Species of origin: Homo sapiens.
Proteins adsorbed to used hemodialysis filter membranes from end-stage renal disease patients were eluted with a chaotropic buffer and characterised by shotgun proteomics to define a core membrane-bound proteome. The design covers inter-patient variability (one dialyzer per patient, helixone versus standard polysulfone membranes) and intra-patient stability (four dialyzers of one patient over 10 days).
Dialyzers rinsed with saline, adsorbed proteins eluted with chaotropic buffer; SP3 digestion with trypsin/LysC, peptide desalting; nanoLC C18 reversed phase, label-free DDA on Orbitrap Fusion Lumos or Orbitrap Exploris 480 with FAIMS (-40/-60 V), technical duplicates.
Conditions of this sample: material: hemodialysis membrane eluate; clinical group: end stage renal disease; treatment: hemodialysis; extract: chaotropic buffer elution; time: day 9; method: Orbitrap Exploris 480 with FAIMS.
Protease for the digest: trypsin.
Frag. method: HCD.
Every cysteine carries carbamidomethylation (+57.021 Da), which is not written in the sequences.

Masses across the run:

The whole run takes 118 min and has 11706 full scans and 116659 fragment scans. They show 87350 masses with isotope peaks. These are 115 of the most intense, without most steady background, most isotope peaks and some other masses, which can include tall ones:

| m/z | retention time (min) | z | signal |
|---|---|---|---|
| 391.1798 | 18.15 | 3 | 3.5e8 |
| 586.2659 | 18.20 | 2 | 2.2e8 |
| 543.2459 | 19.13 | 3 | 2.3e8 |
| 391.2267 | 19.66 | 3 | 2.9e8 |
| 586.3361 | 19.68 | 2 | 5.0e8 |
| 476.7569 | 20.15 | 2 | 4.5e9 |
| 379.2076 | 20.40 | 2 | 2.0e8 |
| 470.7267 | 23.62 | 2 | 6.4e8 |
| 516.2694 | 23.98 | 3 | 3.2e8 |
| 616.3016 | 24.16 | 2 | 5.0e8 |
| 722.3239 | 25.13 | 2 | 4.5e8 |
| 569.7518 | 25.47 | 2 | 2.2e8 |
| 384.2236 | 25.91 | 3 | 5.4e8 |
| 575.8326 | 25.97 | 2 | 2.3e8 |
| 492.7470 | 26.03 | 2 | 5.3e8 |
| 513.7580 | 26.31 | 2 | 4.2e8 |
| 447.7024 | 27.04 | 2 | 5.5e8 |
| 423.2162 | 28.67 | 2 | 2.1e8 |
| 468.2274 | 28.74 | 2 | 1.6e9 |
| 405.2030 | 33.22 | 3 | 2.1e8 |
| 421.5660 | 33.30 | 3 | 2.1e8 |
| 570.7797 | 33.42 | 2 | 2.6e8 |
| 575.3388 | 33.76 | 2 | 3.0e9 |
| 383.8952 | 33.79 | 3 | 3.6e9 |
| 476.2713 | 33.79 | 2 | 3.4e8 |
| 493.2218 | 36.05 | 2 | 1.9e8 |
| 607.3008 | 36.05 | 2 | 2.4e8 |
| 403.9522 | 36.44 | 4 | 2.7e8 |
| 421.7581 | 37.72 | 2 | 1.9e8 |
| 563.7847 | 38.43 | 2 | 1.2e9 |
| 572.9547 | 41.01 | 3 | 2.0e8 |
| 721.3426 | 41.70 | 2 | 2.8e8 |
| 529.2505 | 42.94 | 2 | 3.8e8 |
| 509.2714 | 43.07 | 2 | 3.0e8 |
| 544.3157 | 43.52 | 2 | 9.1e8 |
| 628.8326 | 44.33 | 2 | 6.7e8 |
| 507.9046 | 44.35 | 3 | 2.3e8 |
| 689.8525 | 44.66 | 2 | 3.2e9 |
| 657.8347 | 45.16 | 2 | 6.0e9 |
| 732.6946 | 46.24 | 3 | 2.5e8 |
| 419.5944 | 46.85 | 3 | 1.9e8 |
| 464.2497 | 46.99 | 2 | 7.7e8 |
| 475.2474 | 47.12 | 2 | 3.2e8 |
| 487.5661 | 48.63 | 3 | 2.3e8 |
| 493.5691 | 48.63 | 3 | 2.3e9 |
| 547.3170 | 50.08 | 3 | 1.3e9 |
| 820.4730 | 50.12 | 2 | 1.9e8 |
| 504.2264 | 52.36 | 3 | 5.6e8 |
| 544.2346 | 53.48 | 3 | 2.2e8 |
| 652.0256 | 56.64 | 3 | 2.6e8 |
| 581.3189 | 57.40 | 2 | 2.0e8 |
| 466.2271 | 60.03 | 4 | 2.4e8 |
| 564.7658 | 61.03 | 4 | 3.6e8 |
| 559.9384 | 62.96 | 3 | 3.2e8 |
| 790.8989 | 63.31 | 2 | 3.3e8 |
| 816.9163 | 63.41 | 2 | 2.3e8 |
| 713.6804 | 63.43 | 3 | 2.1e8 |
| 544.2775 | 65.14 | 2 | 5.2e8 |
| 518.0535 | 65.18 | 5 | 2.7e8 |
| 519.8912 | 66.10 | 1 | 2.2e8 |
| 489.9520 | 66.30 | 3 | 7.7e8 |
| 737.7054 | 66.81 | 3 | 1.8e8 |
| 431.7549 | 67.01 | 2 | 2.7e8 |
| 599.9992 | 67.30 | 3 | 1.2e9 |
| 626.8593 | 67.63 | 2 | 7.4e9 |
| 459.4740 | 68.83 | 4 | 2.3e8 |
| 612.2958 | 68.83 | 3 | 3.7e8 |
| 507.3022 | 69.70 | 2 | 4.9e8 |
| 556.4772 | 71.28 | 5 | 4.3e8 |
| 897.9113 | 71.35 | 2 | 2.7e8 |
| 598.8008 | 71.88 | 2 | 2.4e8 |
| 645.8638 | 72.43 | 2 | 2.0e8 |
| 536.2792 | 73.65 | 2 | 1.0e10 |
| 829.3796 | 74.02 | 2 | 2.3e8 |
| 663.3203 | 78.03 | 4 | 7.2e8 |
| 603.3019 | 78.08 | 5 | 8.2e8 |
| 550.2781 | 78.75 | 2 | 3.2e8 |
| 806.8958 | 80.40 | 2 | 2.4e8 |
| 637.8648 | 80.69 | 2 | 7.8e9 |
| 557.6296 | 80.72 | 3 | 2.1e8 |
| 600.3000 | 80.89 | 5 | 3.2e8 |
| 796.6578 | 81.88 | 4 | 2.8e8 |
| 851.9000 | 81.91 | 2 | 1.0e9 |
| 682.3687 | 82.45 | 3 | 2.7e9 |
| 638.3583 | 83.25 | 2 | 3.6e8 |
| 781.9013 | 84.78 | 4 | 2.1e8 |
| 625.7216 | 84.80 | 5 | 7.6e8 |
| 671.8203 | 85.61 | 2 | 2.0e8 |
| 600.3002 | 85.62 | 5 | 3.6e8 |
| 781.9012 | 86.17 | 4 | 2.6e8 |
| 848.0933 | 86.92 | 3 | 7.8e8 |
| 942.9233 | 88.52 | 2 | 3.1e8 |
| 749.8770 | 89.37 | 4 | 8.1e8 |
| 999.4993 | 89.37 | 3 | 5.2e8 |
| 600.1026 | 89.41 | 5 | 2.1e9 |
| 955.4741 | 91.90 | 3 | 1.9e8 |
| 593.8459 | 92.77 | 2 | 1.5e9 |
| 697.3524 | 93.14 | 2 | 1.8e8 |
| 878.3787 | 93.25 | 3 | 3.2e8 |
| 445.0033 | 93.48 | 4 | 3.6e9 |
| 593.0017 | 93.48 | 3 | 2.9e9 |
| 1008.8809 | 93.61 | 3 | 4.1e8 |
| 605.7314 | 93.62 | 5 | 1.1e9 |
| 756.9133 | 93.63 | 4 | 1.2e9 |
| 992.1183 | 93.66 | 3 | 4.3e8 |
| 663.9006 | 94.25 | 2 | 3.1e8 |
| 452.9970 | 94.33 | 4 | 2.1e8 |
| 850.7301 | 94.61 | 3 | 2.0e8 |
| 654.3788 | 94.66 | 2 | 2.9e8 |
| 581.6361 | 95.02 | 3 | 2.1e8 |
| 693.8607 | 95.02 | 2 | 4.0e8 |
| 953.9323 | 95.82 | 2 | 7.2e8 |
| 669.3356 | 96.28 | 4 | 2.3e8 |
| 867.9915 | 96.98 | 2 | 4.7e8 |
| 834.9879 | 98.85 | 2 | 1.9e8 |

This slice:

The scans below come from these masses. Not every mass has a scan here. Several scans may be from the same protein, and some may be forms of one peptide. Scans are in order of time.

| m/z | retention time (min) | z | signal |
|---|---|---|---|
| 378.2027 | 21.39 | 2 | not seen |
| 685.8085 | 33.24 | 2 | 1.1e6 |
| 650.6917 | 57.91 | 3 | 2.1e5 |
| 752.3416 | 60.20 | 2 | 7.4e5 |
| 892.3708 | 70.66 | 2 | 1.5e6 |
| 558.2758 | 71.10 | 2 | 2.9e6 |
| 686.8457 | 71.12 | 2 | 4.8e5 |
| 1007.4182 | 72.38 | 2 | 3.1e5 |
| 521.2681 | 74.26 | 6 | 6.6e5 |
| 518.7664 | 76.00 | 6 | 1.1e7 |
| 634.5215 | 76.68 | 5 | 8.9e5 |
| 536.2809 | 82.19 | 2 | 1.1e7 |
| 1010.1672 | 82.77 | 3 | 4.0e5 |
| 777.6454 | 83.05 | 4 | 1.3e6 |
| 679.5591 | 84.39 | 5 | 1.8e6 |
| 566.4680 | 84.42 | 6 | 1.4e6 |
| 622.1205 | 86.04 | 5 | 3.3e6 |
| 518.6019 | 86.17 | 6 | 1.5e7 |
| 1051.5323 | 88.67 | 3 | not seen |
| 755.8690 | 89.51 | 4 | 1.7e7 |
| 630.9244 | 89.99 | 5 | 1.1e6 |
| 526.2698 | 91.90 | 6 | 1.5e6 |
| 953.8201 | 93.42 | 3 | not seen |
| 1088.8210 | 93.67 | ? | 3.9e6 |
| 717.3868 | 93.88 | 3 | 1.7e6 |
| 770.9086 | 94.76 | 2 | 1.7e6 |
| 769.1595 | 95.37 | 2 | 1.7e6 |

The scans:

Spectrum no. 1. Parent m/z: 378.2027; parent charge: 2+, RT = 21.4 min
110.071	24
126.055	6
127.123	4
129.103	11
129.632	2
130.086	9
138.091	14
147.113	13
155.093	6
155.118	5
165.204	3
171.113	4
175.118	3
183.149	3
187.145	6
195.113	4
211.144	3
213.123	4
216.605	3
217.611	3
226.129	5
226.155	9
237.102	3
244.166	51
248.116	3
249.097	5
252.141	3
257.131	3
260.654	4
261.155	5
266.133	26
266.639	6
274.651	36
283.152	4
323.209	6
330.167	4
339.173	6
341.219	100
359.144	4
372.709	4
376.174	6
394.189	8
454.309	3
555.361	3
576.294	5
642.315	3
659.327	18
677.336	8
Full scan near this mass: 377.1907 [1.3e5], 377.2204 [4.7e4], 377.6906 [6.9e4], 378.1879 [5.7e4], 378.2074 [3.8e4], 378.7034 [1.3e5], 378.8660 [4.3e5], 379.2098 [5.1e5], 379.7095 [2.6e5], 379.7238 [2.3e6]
Best hit: IGDEPPK (95%)
Protein: Myeloid leukemia factor 1 (MLF1, P58340)
Assigned peaks: 129.10 [y1-H2O], 130.09 [y1-NH3], 147.11 [y1], 171.11 [b2], 226.16 [y2-H2O], 244.17 [y2], 323.21 [y3-H2O], 341.22 [y3], 642.32 [y6]

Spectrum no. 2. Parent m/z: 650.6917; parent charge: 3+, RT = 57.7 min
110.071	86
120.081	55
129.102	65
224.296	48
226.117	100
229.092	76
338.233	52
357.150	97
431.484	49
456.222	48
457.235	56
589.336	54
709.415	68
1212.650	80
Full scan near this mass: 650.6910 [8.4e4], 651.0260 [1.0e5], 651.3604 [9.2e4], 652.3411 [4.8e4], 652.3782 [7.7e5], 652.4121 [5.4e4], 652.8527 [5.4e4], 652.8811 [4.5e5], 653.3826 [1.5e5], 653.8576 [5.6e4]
Best hit: NNQVLGIGSGSTIVHAVQR (60%); another sequence or form (40%)
Protein: Ribose-5-phosphate isomerase (RPIA, P49247), if the peptide is right
Assigned peaks: 110.07 [imm H], 229.09 [b2], 357.15 [b3], 456.22 [b4], 709.42 [y6]

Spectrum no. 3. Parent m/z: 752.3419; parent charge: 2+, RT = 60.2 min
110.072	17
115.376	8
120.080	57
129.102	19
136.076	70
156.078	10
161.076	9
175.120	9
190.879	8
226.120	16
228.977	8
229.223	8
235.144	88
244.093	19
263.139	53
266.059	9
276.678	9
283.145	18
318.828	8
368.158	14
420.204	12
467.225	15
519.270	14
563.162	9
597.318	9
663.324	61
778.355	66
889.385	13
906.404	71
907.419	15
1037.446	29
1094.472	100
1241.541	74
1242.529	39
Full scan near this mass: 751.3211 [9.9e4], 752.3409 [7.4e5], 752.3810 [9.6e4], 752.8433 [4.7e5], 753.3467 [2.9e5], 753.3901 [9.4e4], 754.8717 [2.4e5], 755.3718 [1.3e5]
Best hit: VYFGMQDGSVNMR (99%)
Protein: Ribose-5-phosphate isomerase (RPIA, P49247)
Assigned peaks: 120.08 [imm F], 136.08 [imm Y], 175.12 [y1], 235.14 [a2], 244.09 [internal QD], 263.14 [b2], 368.16 [internal YFG], 420.20 [y3], 467.23 [b4], 519.27 [y4], 663.32 [y6], 778.36 [y7], 889.39 [y8-NH3], 906.40 [y8], 1037.45 [y9], 1094.47 [y10], 1241.54 [y11]

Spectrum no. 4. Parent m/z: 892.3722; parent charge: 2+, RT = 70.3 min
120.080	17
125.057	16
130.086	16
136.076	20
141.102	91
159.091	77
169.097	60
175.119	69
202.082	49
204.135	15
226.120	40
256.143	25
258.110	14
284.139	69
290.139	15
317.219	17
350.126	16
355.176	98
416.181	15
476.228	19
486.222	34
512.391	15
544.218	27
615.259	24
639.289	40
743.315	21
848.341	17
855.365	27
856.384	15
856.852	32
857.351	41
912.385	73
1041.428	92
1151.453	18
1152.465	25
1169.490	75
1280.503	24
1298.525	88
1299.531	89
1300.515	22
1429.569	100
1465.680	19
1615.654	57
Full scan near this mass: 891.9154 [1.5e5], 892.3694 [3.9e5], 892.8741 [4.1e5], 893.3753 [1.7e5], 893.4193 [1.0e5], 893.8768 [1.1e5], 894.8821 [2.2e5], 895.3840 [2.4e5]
Best hit: APWMEQEGSEYWDR (99%)
Protein: HLA class I histocompatibility antigen, alpha chain E (HLA-E, P13747)
Assigned peaks: 136.08 [imm Y], 141.10 [a2], 159.09 [imm W], 169.10 [b2], 175.12 [y1], 256.14 [internal PW-CO], 258.11 [internal EQ], 284.14 [internal PW], 355.18 [b3], 476.23 [y3], 486.22 [b4], 615.26 [b5], 639.29 [y4], 743.32 [b6], 848.34 [y13-NH3²⁺], 855.37 [y6], 856.85 [y13²⁺], 857.35 [y13²⁺ iso1], 912.39 [y7], 1041.43 [y8], 1152.47 [y9-NH3], 1169.49 [y9], 1298.53 [y10], 1299.53 [y10 iso1], 1429.57 [y11], 1615.65 [y12]

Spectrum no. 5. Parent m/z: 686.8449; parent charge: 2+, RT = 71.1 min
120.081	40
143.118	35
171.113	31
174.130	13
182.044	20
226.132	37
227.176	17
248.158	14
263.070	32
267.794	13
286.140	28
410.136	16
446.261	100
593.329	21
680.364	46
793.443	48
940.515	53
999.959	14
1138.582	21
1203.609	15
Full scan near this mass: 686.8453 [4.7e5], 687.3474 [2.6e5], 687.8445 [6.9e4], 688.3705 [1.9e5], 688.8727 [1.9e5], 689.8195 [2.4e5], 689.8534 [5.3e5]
Best hit: ERM(ox)FLSFPTTK (90%)
Protein: Hemoglobin subunit alpha (HBA1, P69905) (or a close relative)
Assigned peaks: 120.08 [imm F], 248.16 [y2], 446.26 [y4], 593.33 [y5], 680.36 [y6], 793.44 [y7], 940.52 [y8]

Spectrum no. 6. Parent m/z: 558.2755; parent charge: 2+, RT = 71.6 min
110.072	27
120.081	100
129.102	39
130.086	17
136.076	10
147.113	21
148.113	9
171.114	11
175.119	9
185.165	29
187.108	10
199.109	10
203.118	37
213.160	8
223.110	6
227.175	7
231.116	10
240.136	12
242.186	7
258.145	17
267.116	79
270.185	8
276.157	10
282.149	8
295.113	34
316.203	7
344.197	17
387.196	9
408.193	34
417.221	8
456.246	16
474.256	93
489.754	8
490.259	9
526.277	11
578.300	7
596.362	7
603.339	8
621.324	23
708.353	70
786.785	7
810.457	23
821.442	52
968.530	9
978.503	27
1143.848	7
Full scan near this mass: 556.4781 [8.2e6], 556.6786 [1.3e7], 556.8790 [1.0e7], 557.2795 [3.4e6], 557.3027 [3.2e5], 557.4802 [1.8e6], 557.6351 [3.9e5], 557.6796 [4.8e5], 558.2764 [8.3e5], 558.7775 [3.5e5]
Best hit: M(ox)FLSFPTT(fo)K (85%); another sequence or form (15%)
Protein: Hemoglobin subunit alpha (HBA1, P69905) (or a close relative)
Assigned peaks: 120.08 [imm F], 129.10 [y1-H2O], 130.09 [y1-NH3], 147.11 [y1], 171.11 [internal PT-CO], 199.11 [internal PT], 258.15 [y2-H2O], 267.12 [a2], 276.16 [y2], 295.11 [b2], 344.20 [b3-CH4SO], 408.19 [b3], 456.25 [y4-H2O], 474.26 [y4], 526.28 [precursor-CH4SO²⁺], 578.30 [b5-CH4SO], 621.32 [y5], 708.35 [y6], 821.44 [y7]

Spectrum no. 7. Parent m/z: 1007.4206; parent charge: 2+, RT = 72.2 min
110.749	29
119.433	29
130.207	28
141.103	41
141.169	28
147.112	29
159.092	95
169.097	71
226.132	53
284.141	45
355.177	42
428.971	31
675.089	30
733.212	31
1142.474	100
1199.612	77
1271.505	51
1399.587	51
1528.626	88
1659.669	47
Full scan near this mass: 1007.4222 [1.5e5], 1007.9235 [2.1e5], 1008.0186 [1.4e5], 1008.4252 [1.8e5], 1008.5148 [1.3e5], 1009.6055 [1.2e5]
Relative to scan 4, the neutral mass is about 230.10 Da heavier. Shared peaks include scan 4's b2 and b3. Shifted by that mass: scan 4's y7 to 1142.47 (y9 here), y8 to 1271.51 (y10 here), y9 to 1399.59 (y11 here), y10 to 1528.63 (y12 here), y11 to 1659.67 (y13 here).
Best hit: APWMEQEGSEYWDRET (90%)
Protein: HLA class I histocompatibility antigen, alpha chain E (HLA-E, P13747)
Assigned peaks: 141.10 [a2], 159.09 [imm W], 169.10 [b2], 284.14 [internal PW], 355.18 [b3], 1142.47 [y9], 1271.51 [y10], 1399.59 [y11], 1528.63 [y12], 1659.67 [y13]

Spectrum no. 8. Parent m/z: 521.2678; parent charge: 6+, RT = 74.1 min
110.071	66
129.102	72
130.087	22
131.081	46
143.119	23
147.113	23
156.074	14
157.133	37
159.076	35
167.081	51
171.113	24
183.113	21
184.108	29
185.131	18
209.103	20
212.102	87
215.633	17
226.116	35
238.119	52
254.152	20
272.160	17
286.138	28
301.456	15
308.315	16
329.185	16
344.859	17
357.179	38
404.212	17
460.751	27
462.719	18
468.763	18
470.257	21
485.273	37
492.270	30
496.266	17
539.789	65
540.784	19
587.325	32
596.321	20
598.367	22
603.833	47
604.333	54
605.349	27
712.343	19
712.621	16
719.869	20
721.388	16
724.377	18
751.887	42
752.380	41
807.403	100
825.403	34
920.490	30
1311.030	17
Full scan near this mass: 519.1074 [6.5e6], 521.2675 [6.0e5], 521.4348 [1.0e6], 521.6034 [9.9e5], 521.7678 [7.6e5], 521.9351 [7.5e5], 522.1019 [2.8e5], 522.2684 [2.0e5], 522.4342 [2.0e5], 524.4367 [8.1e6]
Best hit: KVADALT(-h2o)NAVAHVDDM(ox)PNALSALSDLHAHK (30%); another sequence or form (70%)
Protein: Hemoglobin subunit alpha (HBA1, P69905) (or a close relative), if the peptide is right
Assigned peaks: 110.07 [imm H], 129.10 [y1-H2O], 130.09 [y1-NH3], 147.11 [y1], 254.15 [internal ALS-H2O], 272.16 [internal ALS], 286.14 [internal VAD], 357.18 [internal VADA], 404.21 [y7²⁺], 460.75 [y8²⁺], 485.27 [b5], 492.27 [y4], 496.27 [y9²⁺], 539.79 [y10²⁺], 587.33 [b12²⁺], 596.32 [y11²⁺], 598.37 [b6], 605.35 [y5], 751.89 [b15²⁺], 807.40 [y7], 825.40 [b16²⁺], 920.49 [y8]

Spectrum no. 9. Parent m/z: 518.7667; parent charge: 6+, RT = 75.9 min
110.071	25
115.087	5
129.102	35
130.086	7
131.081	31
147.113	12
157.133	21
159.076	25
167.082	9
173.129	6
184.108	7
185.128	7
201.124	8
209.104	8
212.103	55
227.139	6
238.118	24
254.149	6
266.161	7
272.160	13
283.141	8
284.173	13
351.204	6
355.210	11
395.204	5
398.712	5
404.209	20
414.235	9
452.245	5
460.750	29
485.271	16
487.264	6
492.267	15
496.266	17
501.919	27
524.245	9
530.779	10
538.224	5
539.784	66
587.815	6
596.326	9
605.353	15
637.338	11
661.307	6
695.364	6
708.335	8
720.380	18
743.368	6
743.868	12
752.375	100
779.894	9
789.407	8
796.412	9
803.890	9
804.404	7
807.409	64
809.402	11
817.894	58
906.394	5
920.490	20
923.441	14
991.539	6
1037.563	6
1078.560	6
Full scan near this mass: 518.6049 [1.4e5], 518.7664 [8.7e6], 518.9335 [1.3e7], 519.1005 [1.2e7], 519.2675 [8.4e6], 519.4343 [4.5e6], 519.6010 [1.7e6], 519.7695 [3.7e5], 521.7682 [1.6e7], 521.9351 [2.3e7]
Best hit: KVADALTN(-nh3)AVAHVDDMPNALSALSDLHAHK (70%); another sequence or form (30%)
Protein: Hemoglobin subunit alpha (HBA1, P69905) (or a close relative), if the peptide is right
Assigned peaks: 110.07 [imm H], 129.10 [y1-H2O], 130.09 [y1-NH3], 131.08 [internal SA-CO], 147.11 [y1], 157.13 [internal AL-CO], 159.08 [internal SA], 173.13 [internal LS-CO], 184.11 [internal PN-CO], 185.13 [internal AL], 201.12 [internal LS], 209.10 [internal AH], 212.10 [internal PN], 254.15 [internal ALS-H2O], 266.16 [y2-H2O], 272.16 [internal ALS], 283.14 [internal PNA], 284.17 [y2], 355.21 [y3], 395.20 [y7-H2O²⁺], 398.71 [b8²⁺], 404.21 [y7²⁺], 414.24 [b4], 460.75 [y8²⁺], 485.27 [b5], 487.26 [y9-H2O²⁺], 492.27 [y4], 496.27 [y9²⁺], 501.92 [b15³⁺], 530.78 [y10-H2O²⁺], 539.78 [y10²⁺], 587.82 [b12²⁺], 596.33 [y11²⁺], 605.35 [y5], 720.38 [y6], 743.37 [b15-H2O²⁺], 743.87 [b15-NH3²⁺], 752.38 [b15²⁺], 789.41 [y7-H2O], 796.41 [b8], 807.41 [y7], 817.89 [b16²⁺], 920.49 [y8], 923.44 [b18²⁺], 991.54 [y9], 1037.56 [b11], 1078.56 [y10]

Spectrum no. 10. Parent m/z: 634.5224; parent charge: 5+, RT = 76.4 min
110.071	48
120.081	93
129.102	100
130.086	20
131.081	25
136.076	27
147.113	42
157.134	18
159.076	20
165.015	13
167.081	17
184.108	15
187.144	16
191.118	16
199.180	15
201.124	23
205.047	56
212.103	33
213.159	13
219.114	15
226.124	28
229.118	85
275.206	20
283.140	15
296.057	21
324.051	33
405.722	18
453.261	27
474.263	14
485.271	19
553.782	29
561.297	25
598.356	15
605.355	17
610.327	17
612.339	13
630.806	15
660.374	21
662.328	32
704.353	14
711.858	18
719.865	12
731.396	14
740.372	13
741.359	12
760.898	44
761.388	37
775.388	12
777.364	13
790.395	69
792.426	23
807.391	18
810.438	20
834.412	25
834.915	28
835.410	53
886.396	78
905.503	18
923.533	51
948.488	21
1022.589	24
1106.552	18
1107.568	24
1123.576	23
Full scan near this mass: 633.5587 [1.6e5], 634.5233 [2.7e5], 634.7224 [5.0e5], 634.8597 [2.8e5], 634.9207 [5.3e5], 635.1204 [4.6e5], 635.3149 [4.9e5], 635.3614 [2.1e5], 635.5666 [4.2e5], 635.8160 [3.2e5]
Best hit: KVADALTNAVAHVDDM(ox)PNALSALS(fo)DLHAHK (35%); another sequence or form (65%)
Protein: Hemoglobin subunit alpha (HBA1, P69905) (or a close relative), if the peptide is right
Assigned peaks: 110.07 [imm H], 129.10 [y1-H2O], 130.09 [y1-NH3], 147.11 [y1], 283.14 [internal PNA], 485.27 [b5], 553.78 [y10²⁺], 598.36 [b6], 605.36 [y5], 610.33 [y11²⁺], 760.90 [b15²⁺], 834.41 [b16²⁺], 834.92 [b16²⁺ iso1], 835.41 [y7], 948.49 [y8], 1106.55 [y10]

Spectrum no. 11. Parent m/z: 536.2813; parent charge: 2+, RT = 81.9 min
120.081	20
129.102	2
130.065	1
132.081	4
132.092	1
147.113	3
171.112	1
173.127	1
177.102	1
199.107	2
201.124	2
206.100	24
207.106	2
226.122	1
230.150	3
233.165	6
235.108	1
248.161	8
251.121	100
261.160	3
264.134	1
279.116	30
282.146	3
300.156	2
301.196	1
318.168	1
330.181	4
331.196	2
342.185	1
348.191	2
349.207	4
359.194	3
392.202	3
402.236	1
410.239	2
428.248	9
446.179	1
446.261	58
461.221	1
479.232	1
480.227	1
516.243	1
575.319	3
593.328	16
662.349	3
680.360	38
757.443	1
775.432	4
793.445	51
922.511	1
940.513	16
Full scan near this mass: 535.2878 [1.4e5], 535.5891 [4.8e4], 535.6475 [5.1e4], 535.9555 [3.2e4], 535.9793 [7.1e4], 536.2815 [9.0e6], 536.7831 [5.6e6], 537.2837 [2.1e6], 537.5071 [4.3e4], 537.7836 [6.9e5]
Against scan 5, this peptide measures about 301.13 Da lighter. The peaks in common include that scan's y2, y4, y5, y6, y7 and y8.
Best hit: MFLSFPTTK (99%)
Protein: Hemoglobin subunit alpha (HBA1, P69905) (or a close relative)
Assigned peaks: 120.08 [imm F], 129.10 [y1-H2O], 147.11 [y1], 171.11 [internal PT-CO], 173.13 [internal LS-CO], 199.11 [internal PT], 201.12 [internal LS], 230.15 [y2-H2O], 233.17 [internal FL-CO], 235.11 [internal SF], 248.16 [y2], 251.12 [a2], 261.16 [internal FL], 279.12 [b2], 282.15 [internal PTT-H2O], 300.16 [internal PTT], 330.18 [internal FLS-H2O], 331.20 [y3-H2O], 348.19 [internal FLS], 349.21 [y3], 392.20 [b3], 428.25 [y4-H2O], 446.26 [y4], 461.22 [b4-H2O], 479.23 [b4], 575.32 [y5-H2O], 593.33 [y5], 662.35 [y6-H2O], 680.36 [y6], 775.43 [y7-H2O], 793.45 [y7], 922.51 [y8-H2O], 940.51 [y8]

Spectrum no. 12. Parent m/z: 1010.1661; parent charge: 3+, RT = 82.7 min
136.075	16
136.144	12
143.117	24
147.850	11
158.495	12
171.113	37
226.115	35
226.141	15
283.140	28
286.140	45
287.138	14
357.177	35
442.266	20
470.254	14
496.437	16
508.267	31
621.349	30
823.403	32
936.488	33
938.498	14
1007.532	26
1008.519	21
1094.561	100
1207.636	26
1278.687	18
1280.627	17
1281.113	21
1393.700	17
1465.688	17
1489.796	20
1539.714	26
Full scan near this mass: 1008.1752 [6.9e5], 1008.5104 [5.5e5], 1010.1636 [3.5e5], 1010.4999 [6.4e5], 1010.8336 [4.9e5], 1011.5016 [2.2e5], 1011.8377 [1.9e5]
Best hit: VADALTNAVAHVDDM(ox)PNALSALSDLHAH(ox)K (15%); VADALTNAVAHVDDM(ox)PNALSALSDLH(ox)AHK (15%); another sequence or form (70%)
Protein: Hemoglobin subunit alpha (HBA1, P69905) (or a close relative), if the peptide is right
Assigned peaks (top candidate): 143.12 [a2], 171.11 [b2], 283.14 [y2-NH3], 286.14 [b3], 287.14 [internal TNA], 357.18 [b4], 442.27 [a5], 470.25 [b5], 508.27 [y4], 621.35 [y5], 823.40 [y7], 936.49 [y8], 1007.53 [y9], 1094.56 [y10], 1207.64 [y11], 1278.69 [y12], 1489.80 [y14], 1539.71 [b15]

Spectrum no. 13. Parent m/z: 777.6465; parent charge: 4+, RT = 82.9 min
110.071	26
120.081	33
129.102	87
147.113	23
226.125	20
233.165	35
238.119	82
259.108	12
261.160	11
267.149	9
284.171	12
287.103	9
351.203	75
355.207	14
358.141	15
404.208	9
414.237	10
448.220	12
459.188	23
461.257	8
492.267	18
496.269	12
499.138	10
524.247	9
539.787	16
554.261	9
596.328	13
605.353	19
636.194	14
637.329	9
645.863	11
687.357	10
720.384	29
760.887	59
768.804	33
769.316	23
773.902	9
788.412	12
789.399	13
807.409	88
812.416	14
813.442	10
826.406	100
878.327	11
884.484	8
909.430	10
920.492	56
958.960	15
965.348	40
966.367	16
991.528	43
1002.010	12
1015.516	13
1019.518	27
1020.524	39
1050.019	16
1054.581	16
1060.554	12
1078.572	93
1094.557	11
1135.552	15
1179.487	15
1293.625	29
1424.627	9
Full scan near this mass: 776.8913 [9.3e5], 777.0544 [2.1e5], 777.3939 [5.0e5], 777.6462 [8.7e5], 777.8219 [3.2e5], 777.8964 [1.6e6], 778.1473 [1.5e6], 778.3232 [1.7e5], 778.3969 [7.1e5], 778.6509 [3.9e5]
Best hit: KVADALTNAVAHVDDMPN(-nh3)ALSALSDLHAHK (70%); another sequence or form (30%)
Protein: Hemoglobin subunit alpha (HBA1, P69905) (or a close relative), if the peptide is right
Assigned peaks: 110.07 [imm H], 129.10 [y1-H2O], 147.11 [y1], 267.15 [y2-NH3], 284.17 [y2], 355.21 [y3], 404.21 [y7²⁺], 414.24 [b4], 492.27 [y4], 496.27 [y9²⁺], 539.79 [y10²⁺], 596.33 [b12²⁺], 605.35 [y5], 645.86 [b13²⁺], 720.38 [y6], 760.89 [b15²⁺], 789.40 [y7-H2O], 807.41 [y7], 813.44 [b8], 826.41 [b16²⁺], 884.48 [b9], 909.43 [y17²⁺], 920.49 [y8], 958.96 [b19²⁺], 991.53 [y9], 1015.52 [b20²⁺], 1050.02 [b21-H2O²⁺], 1054.58 [b11], 1060.55 [y10-H2O], 1078.57 [y10], 1094.56 [b22²⁺]

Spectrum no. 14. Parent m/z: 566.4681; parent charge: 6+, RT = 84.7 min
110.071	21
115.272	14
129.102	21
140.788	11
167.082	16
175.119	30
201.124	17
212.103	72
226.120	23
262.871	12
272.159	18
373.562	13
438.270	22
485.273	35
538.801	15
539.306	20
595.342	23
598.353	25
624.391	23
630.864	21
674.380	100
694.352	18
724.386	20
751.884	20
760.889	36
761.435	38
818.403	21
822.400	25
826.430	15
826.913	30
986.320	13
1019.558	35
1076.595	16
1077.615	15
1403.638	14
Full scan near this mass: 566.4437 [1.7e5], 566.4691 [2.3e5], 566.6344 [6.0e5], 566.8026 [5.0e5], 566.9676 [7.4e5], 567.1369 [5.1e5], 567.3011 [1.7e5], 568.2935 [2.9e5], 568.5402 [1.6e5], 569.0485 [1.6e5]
Best hit: KVADALTNAVAHVDDMPNALSALSDLHAHKLR (90%)
Protein: Hemoglobin subunit alpha (HBA1, P69905) (or a close relative)
Assigned peaks: 110.07 [imm H], 175.12 [y1], 201.12 [internal LS], 212.10 [internal PN], 272.16 [internal ALS], 485.27 [b5], 538.80 [y9²⁺], 539.31 [y9²⁺ iso1], 595.34 [y10²⁺], 598.35 [b6], 624.39 [y5], 630.86 [y11²⁺], 674.38 [y12²⁺], 751.88 [b15-H2O²⁺], 760.89 [b15²⁺], 1076.60 [y9]

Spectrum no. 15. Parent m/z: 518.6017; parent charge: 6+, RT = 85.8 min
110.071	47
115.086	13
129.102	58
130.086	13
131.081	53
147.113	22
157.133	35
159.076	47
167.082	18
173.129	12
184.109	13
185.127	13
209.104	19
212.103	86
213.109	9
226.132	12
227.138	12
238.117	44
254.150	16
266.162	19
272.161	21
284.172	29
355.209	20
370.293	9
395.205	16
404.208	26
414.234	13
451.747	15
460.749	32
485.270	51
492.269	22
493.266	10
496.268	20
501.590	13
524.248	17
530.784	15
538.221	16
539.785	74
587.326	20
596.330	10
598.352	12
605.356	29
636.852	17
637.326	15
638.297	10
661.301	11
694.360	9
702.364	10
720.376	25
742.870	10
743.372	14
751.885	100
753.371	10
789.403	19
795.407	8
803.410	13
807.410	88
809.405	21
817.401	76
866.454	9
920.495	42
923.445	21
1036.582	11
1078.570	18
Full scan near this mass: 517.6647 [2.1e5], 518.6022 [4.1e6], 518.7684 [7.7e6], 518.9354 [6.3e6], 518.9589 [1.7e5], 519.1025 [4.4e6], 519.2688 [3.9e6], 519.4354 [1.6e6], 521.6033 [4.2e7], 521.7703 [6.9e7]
Best hit: KVADALT(-h2o)NAVAHVDDMPNALSALSDLHAHK (80%); another sequence or form (20%)
Protein: Hemoglobin subunit alpha (HBA1, P69905) (or a close relative), if the peptide is right
Assigned peaks: 110.07 [imm H], 129.10 [y1-H2O], 130.09 [y1-NH3], 131.08 [internal SA-CO], 147.11 [y1], 157.13 [internal AL-CO], 159.08 [internal SA], 184.11 [internal PN-CO], 185.13 [internal AL], 209.10 [internal AH], 212.10 [internal PN], 213.11 [internal PN iso1], 254.15 [internal ALS-H2O], 266.16 [y2-H2O], 272.16 [internal ALS], 284.17 [y2], 355.21 [y3], 395.21 [y7-H2O²⁺], 404.21 [y7²⁺], 414.23 [b4], 451.75 [y8-H2O²⁺], 460.75 [y8²⁺], 485.27 [b5], 492.27 [y4], 496.27 [y9²⁺], 501.59 [b15³⁺], 530.78 [y10-H2O²⁺], 539.79 [y10²⁺], 587.33 [b12²⁺], 596.33 [y11²⁺], 598.35 [b6], 605.36 [y5], 636.85 [b13²⁺], 694.36 [b14²⁺], 702.36 [y6-H2O], 720.38 [y6], 742.87 [b15-H2O²⁺], 743.37 [b15-NH3²⁺], 751.89 [b15²⁺], 789.40 [y7-H2O], 807.41 [y7], 809.41 [y23³⁺], 817.40 [b16²⁺], 920.50 [y8], 1036.58 [b11], 1078.57 [y10]

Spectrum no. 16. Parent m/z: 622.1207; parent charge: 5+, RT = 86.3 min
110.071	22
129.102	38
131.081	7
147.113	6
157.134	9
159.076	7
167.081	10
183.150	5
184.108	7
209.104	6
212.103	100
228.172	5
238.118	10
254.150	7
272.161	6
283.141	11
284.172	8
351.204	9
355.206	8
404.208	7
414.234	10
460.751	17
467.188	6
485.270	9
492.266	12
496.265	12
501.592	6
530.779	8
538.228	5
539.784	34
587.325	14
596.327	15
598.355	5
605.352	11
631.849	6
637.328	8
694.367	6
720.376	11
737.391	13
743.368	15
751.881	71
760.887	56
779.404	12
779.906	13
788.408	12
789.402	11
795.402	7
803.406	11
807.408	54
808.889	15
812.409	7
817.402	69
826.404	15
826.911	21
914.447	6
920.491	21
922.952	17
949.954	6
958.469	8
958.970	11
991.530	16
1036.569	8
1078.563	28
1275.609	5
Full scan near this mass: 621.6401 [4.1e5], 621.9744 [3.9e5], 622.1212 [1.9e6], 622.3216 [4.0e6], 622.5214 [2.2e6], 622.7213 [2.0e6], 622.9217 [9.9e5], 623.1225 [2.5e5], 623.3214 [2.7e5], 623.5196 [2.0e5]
Best hit: KVADALT(-h2o)NAVAHVDDMPNALSALSDLHAHK (85%); another sequence or form (15%)
Protein: Hemoglobin subunit alpha (HBA1, P69905) (or a close relative)
Assigned peaks: 110.07 [imm H], 129.10 [y1-H2O], 131.08 [internal SA-CO], 147.11 [y1], 159.08 [internal SA], 184.11 [internal PN-CO], 209.10 [internal AH], 212.10 [internal PN], 228.17 [b2], 254.15 [internal ALS-H2O], 272.16 [internal ALS], 283.14 [internal PNA], 284.17 [y2], 355.21 [y3], 404.21 [y7²⁺], 414.23 [b4], 460.75 [y8²⁺], 467.19 [internal HVDD], 485.27 [b5], 492.27 [y4], 496.27 [y9²⁺], 501.59 [b15³⁺], 530.78 [y10-H2O²⁺], 539.78 [y10²⁺], 587.33 [b12²⁺], 596.33 [y11²⁺], 598.36 [b6], 605.35 [y5], 631.85 [y12²⁺], 694.37 [b14²⁺], 720.38 [y6], 737.39 [y14²⁺], 743.37 [b15-NH3²⁺], 751.88 [b15²⁺], 789.40 [y7-H2O], 807.41 [y7], 808.89 [b16-NH3²⁺], 817.40 [b16²⁺], 914.45 [b18-NH3²⁺], 920.49 [y8], 922.95 [b18²⁺], 949.95 [b19-NH3²⁺], 958.47 [b19²⁺], 958.97 [y18-NH3²⁺], 991.53 [y9], 1036.57 [b11], 1078.56 [y10]

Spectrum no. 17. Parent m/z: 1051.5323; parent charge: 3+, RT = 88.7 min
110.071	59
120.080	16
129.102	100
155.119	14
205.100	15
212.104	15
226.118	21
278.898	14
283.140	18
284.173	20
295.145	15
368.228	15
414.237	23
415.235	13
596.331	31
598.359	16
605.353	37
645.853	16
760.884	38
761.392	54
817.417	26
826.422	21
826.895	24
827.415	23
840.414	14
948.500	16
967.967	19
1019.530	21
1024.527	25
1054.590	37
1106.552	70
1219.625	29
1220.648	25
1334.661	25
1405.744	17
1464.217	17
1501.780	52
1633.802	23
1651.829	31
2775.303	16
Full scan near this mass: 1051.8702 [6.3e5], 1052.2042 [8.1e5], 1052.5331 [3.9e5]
Compared with scan 16, the neutral mass is about 46.01 Da heavier. Recurring here: scan 16's b4, b6, y2 and y5.
Best hit: KVADALTNAVAHVDDMPNALSALS(fo)DLHAHK (85%); another sequence or form (15%)
Protein: Hemoglobin subunit alpha (HBA1, P69905) (or a close relative)
Assigned peaks: 110.07 [imm H], 129.10 [y1-H2O], 212.10 [internal PN], 283.14 [internal PNA], 284.17 [y2], 414.24 [b4], 596.33 [b12²⁺], 598.36 [b6], 605.35 [y5], 645.85 [b13²⁺], 760.88 [b15²⁺], 761.39 [b15²⁺ iso1], 817.42 [b16-H2O²⁺], 826.42 [b16²⁺], 948.50 [y8], 1019.53 [y9], 1054.59 [b11], 1106.55 [y10], 1219.63 [y11], 1334.66 [y25²⁺], 1405.74 [b14], 1501.78 [y14], 1633.80 [b16-H2O], 1651.83 [b16]

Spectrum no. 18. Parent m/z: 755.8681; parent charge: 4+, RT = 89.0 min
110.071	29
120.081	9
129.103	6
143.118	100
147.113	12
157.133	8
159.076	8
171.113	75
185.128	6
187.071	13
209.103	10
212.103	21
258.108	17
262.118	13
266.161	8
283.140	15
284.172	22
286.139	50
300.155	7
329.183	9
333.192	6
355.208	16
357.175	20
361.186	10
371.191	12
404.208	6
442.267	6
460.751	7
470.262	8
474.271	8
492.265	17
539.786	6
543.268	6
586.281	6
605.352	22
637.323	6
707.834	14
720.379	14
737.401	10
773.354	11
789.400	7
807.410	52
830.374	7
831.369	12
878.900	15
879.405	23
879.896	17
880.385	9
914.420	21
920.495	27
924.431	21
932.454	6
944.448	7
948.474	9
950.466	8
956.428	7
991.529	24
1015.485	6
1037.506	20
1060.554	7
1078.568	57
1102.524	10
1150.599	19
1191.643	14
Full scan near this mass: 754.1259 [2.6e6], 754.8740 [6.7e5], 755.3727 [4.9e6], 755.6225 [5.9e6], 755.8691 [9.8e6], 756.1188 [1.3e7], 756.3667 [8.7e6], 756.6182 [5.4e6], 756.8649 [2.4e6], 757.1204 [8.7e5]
Best hit: none found

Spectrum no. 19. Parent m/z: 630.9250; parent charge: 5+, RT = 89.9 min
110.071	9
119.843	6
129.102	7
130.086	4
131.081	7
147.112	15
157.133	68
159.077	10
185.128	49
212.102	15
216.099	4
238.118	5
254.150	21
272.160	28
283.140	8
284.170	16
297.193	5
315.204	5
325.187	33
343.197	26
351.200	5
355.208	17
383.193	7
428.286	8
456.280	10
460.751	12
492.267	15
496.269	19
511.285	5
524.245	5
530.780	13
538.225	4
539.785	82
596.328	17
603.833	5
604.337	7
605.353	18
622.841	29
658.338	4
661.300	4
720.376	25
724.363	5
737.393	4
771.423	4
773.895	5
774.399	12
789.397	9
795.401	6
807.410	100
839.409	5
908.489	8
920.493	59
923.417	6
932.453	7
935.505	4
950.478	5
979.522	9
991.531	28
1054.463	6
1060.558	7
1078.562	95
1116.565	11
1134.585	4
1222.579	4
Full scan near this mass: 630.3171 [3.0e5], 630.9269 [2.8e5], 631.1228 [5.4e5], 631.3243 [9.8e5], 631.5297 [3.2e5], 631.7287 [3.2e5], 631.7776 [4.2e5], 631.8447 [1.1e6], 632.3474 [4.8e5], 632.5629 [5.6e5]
Best hit: (+26)-KVADALTNAVAHVDDMPNALSALSDLHAHK (30%); another sequence or form (70%)
Protein: Hemoglobin subunit alpha (HBA1, P69905) (or a close relative), if the peptide is right
Assigned peaks: 110.07 [imm H], 129.10 [y1-H2O], 130.09 [y1-NH3], 131.08 [internal SA-CO], 147.11 [y1], 157.13 [internal AL-CO], 159.08 [internal SA], 185.13 [internal AL], 212.10 [internal PN], 216.10 [internal TN], 254.15 [internal ALS-H2O], 272.16 [internal ALS], 283.14 [internal PNA], 284.17 [y2], 343.20 [internal ALSA], 355.21 [y3], 460.75 [y8²⁺], 492.27 [y4], 496.27 [y9²⁺], 511.29 [b5], 530.78 [y10-H2O²⁺], 539.79 [y10²⁺], 596.33 [y11²⁺], 605.35 [y5], 622.84 [y12-H2O²⁺], 720.38 [y6], 737.39 [y14²⁺], 773.90 [b15²⁺], 789.40 [y7-H2O], 807.41 [y7], 839.41 [b16²⁺], 920.49 [y8], 991.53 [y9], 1060.56 [y10-H2O], 1078.56 [y10]

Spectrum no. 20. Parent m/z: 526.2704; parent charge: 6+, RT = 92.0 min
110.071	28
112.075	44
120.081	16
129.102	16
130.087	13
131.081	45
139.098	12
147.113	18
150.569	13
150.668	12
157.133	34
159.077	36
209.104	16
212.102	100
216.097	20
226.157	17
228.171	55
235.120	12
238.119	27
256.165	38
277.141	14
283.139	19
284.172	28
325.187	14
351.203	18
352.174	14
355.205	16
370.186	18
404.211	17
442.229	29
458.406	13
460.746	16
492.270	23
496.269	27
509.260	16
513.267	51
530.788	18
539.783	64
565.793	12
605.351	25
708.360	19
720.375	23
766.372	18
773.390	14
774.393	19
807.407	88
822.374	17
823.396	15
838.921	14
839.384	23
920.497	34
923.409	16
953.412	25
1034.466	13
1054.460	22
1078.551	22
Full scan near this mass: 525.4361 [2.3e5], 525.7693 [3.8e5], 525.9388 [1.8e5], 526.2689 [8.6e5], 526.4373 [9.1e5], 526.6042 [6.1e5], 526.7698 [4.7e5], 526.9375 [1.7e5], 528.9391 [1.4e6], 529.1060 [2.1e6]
Best hit: K(fo)VADALTNAVAHVDDMPNALSALSDLHAHK (40%); another sequence or form (60%)
Protein: Hemoglobin subunit alpha (HBA1, P69905) (or a close relative), if the peptide is right
Assigned peaks: 110.07 [imm H], 129.10 [a1], 130.09 [y1-NH3], 131.08 [internal SA-CO], 147.11 [y1], 159.08 [internal SA], 209.10 [internal AH], 212.10 [internal PN], 216.10 [internal TN], 228.17 [a2], 256.17 [b2], 283.14 [internal PNA], 284.17 [y2], 352.17 [y6-NH3²⁺], 355.21 [y3], 404.21 [y7²⁺], 442.23 [b4], 460.75 [y8²⁺], 492.27 [y4], 496.27 [y9²⁺], 513.27 [b5], 530.79 [y10-H2O²⁺], 539.78 [y10²⁺], 605.35 [y5], 708.36 [b14-H2O²⁺], 720.38 [y6], 766.37 [b15-NH3²⁺], 807.41 [y7], 920.50 [y8], 1078.55 [y10]

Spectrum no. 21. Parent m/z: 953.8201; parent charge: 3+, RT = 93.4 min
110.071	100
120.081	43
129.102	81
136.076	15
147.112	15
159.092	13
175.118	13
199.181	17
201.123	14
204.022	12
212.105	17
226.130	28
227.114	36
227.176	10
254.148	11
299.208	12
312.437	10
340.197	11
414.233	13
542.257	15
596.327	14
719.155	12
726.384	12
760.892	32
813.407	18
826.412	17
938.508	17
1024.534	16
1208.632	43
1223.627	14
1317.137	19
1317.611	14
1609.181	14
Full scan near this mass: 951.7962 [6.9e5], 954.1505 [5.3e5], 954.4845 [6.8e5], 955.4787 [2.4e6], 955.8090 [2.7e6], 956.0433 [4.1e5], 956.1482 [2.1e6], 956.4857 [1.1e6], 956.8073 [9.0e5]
Relative to scan 17, this peptide measures about 293.14 Da lighter. The peaks in common include scan 17's b4, b12²⁺, b15²⁺ and b16²⁺. Shifted by that mass: scan 17's y9 to 726.38 (y7 here), y10 to 813.41 (y8 here), y14 to 1208.63 (y12 here).
Best hit: KVADALTNAVAHVDDMPNALSALSDLHA (90%)
Protein: Hemoglobin subunit alpha (HBA1, P69905) (or a close relative)
Assigned peaks: 110.07 [imm H], 201.12 [internal LS], 212.11 [internal PN], 227.11 [y2], 299.21 [b3], 340.20 [y3], 414.23 [b4], 542.26 [y5], 596.33 [b12²⁺], 726.38 [y7], 760.89 [b15²⁺], 813.41 [y8], 826.41 [b16²⁺], 1208.63 [y12], 1223.63 [y24²⁺]

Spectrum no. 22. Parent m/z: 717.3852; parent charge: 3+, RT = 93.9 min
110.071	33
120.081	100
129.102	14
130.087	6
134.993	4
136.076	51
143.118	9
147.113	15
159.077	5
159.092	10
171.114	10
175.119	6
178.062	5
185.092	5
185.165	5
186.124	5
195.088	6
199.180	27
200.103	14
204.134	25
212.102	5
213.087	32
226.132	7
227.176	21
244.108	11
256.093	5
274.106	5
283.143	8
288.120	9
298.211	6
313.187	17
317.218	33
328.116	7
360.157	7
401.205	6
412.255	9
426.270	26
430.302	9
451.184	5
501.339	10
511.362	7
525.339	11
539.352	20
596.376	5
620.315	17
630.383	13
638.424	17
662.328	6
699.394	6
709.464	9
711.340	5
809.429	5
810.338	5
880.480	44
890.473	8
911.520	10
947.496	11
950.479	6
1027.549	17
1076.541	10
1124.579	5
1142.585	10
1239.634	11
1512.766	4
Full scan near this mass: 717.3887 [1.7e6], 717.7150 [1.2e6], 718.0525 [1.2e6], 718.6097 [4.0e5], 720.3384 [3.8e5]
Best hit: LIAQIVASDPDFYSEAILGK (99%)
Protein: Ubiquitin thioesterase OTU1 (YOD1, Q5VVQ6)
Assigned peaks: 120.08 [imm F], 129.10 [y1-H2O], 130.09 [y1-NH3], 136.08 [imm Y], 143.12 [internal VA-CO], 147.11 [y1], 159.08 [internal AS], 171.11 [internal VA], 185.09 [internal DP-CO], 186.12 [y2-H2O], 199.18 [a2], 200.10 [internal AQ], 204.13 [y2], 213.09 [internal DP], 227.18 [b2], 256.09 [internal ASD-H2O], 274.11 [internal ASD], 288.12 [internal SEA], 298.21 [b3], 313.19 [internal IAQ], 317.22 [y3], 328.12 [internal DPD], 360.16 [internal PDF], 401.21 [internal SEAI], 412.26 [internal AQIV], 426.27 [b4], 430.30 [y4], 451.18 [internal YSEA], 501.34 [y5], 511.36 [a5], 539.35 [b5], 620.32 [y11²⁺], 630.38 [y6], 638.42 [b6], 699.39 [y7-H2O], 709.46 [b7], 880.48 [y8], 911.52 [b9], 1027.55 [y9], 1142.59 [y10], 1239.63 [y11]

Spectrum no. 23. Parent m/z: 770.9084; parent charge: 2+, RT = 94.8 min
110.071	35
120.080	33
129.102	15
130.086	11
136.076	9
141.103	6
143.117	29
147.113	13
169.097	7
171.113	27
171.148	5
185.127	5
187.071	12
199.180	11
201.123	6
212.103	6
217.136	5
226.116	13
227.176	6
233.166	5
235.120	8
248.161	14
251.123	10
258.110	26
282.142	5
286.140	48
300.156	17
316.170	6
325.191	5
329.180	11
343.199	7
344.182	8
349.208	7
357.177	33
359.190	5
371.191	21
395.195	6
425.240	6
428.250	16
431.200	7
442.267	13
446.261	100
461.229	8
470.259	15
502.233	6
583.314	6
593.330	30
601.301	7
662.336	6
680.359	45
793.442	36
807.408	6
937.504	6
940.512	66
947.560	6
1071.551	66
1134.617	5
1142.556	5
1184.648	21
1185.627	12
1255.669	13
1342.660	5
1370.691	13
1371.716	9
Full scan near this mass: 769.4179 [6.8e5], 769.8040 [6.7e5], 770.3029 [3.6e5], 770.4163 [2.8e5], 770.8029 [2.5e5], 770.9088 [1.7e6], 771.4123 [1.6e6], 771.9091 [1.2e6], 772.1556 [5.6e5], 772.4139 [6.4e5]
Compared with scan 11, the neutral mass is about 469.25 Da heavier. The peaks in common include scan 11's y1, y2, y3, y4, y5, y6, y7 and y8.
Best hit: ALERMFLSFPTTK (99%)
Protein: Hemoglobin subunit alpha (HBA1, P69905) (or a close relative)
Assigned peaks: 120.08 [imm F], 129.10 [y1-H2O], 130.09 [y1-NH3], 147.11 [y1], 185.13 [b2], 201.12 [internal LS], 248.16 [y2], 282.14 [internal PTT-H2O], 300.16 [internal PTT], 349.21 [y3], 428.25 [y4-H2O], 446.26 [y4], 593.33 [y5], 680.36 [y6], 793.44 [y7], 940.51 [y8], 1071.55 [y9]

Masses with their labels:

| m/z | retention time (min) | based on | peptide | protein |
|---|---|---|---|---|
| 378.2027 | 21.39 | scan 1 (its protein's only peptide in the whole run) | IGDEPPK | MLF1 (rests on one peptide) |
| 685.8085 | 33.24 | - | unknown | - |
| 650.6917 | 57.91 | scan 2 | NNQVLGIGSGSTIVHAVQR (uncertain) | RPIA, if the peptide is right |
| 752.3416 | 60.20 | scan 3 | VYFGMQDGSVNMR | RPIA |
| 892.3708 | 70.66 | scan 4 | APWMEQEGSEYWDR | HLA-E |
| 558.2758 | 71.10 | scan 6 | M(ox)FLSFPTT(fo)K | HBA1 (or a close relative) |
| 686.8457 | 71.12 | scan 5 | ERM(ox)FLSFPTTK | HBA1 (or a close relative) |
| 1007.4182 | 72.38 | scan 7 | APWMEQEGSEYWDRET | HLA-E |
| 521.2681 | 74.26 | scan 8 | KVADALT(-h2o)NAVAHVDDM(ox)PNALSALSDLHAHK (only a guess) | HBA1 (or a close relative), if the peptide is right |
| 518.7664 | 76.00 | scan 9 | KVADALTN(-nh3)AVAHVDDMPNALSALSDLHAHK (uncertain) | HBA1 (or a close relative), if the peptide is right |
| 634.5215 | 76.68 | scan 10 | KVADALTNAVAHVDDM(ox)PNALSALS(fo)DLHAHK (only a guess) | HBA1 (or a close relative), if the peptide is right |
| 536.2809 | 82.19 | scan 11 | MFLSFPTTK | HBA1 (or a close relative) |
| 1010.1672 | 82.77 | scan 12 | VADALTNAVAHVDDM(ox)PNALSALSDLHAH(ox)K (only a guess) | HBA1 (or a close relative), if the peptide is right |
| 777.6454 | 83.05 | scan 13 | KVADALTNAVAHVDDMPN(-nh3)ALSALSDLHAHK (uncertain) | HBA1 (or a close relative), if the peptide is right |
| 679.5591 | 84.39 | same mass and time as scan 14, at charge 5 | KVADALTNAVAHVDDMPNALSALSDLHAHKLR | HBA1 (or a close relative) |
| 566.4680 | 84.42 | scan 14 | KVADALTNAVAHVDDMPNALSALSDLHAHKLR | HBA1 (or a close relative) |
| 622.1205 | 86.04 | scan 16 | KVADALT(-h2o)NAVAHVDDMPNALSALSDLHAHK | HBA1 (or a close relative) |
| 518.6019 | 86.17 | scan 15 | KVADALT(-h2o)NAVAHVDDMPNALSALSDLHAHK (uncertain) | HBA1 (or a close relative), if the peptide is right |
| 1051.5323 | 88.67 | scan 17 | KVADALTNAVAHVDDMPNALSALS(fo)DLHAHK | HBA1 (or a close relative) |
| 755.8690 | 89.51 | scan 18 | unknown | - |
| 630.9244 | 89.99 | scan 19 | (+26)-KVADALTNAVAHVDDMPNALSALSDLHAHK (only a guess) | HBA1 (or a close relative), if the peptide is right |
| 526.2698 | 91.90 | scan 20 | K(fo)VADALTNAVAHVDDMPNALSALSDLHAHK (only a guess) | HBA1 (or a close relative), if the peptide is right |
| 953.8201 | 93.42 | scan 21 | KVADALTNAVAHVDDMPNALSALSDLHA | HBA1 (or a close relative) |
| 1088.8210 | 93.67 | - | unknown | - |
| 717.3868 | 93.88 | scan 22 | LIAQIVASDPDFYSEAILGK | YOD1 |
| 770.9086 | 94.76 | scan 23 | ALERMFLSFPTTK | HBA1 (or a close relative) |
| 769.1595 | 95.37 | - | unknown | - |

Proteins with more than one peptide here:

- Scans 4 and 7: 2 peptides of HLA class I histocompatibility antigen, alpha chain E (HLA-E, P13747). These scans cover residues 70-85 of its 358 residues.
- Scans 5, 6, 11, 14, 16, 17, 21 and 23: 6 peptides of Hemoglobin subunit alpha (HBA1, P69905). These scans cover residues 29-41 and 62-93 of its 142 residues. Scans 8, 9, 10, 12, 13, 15, 19 and 20 may belong here too.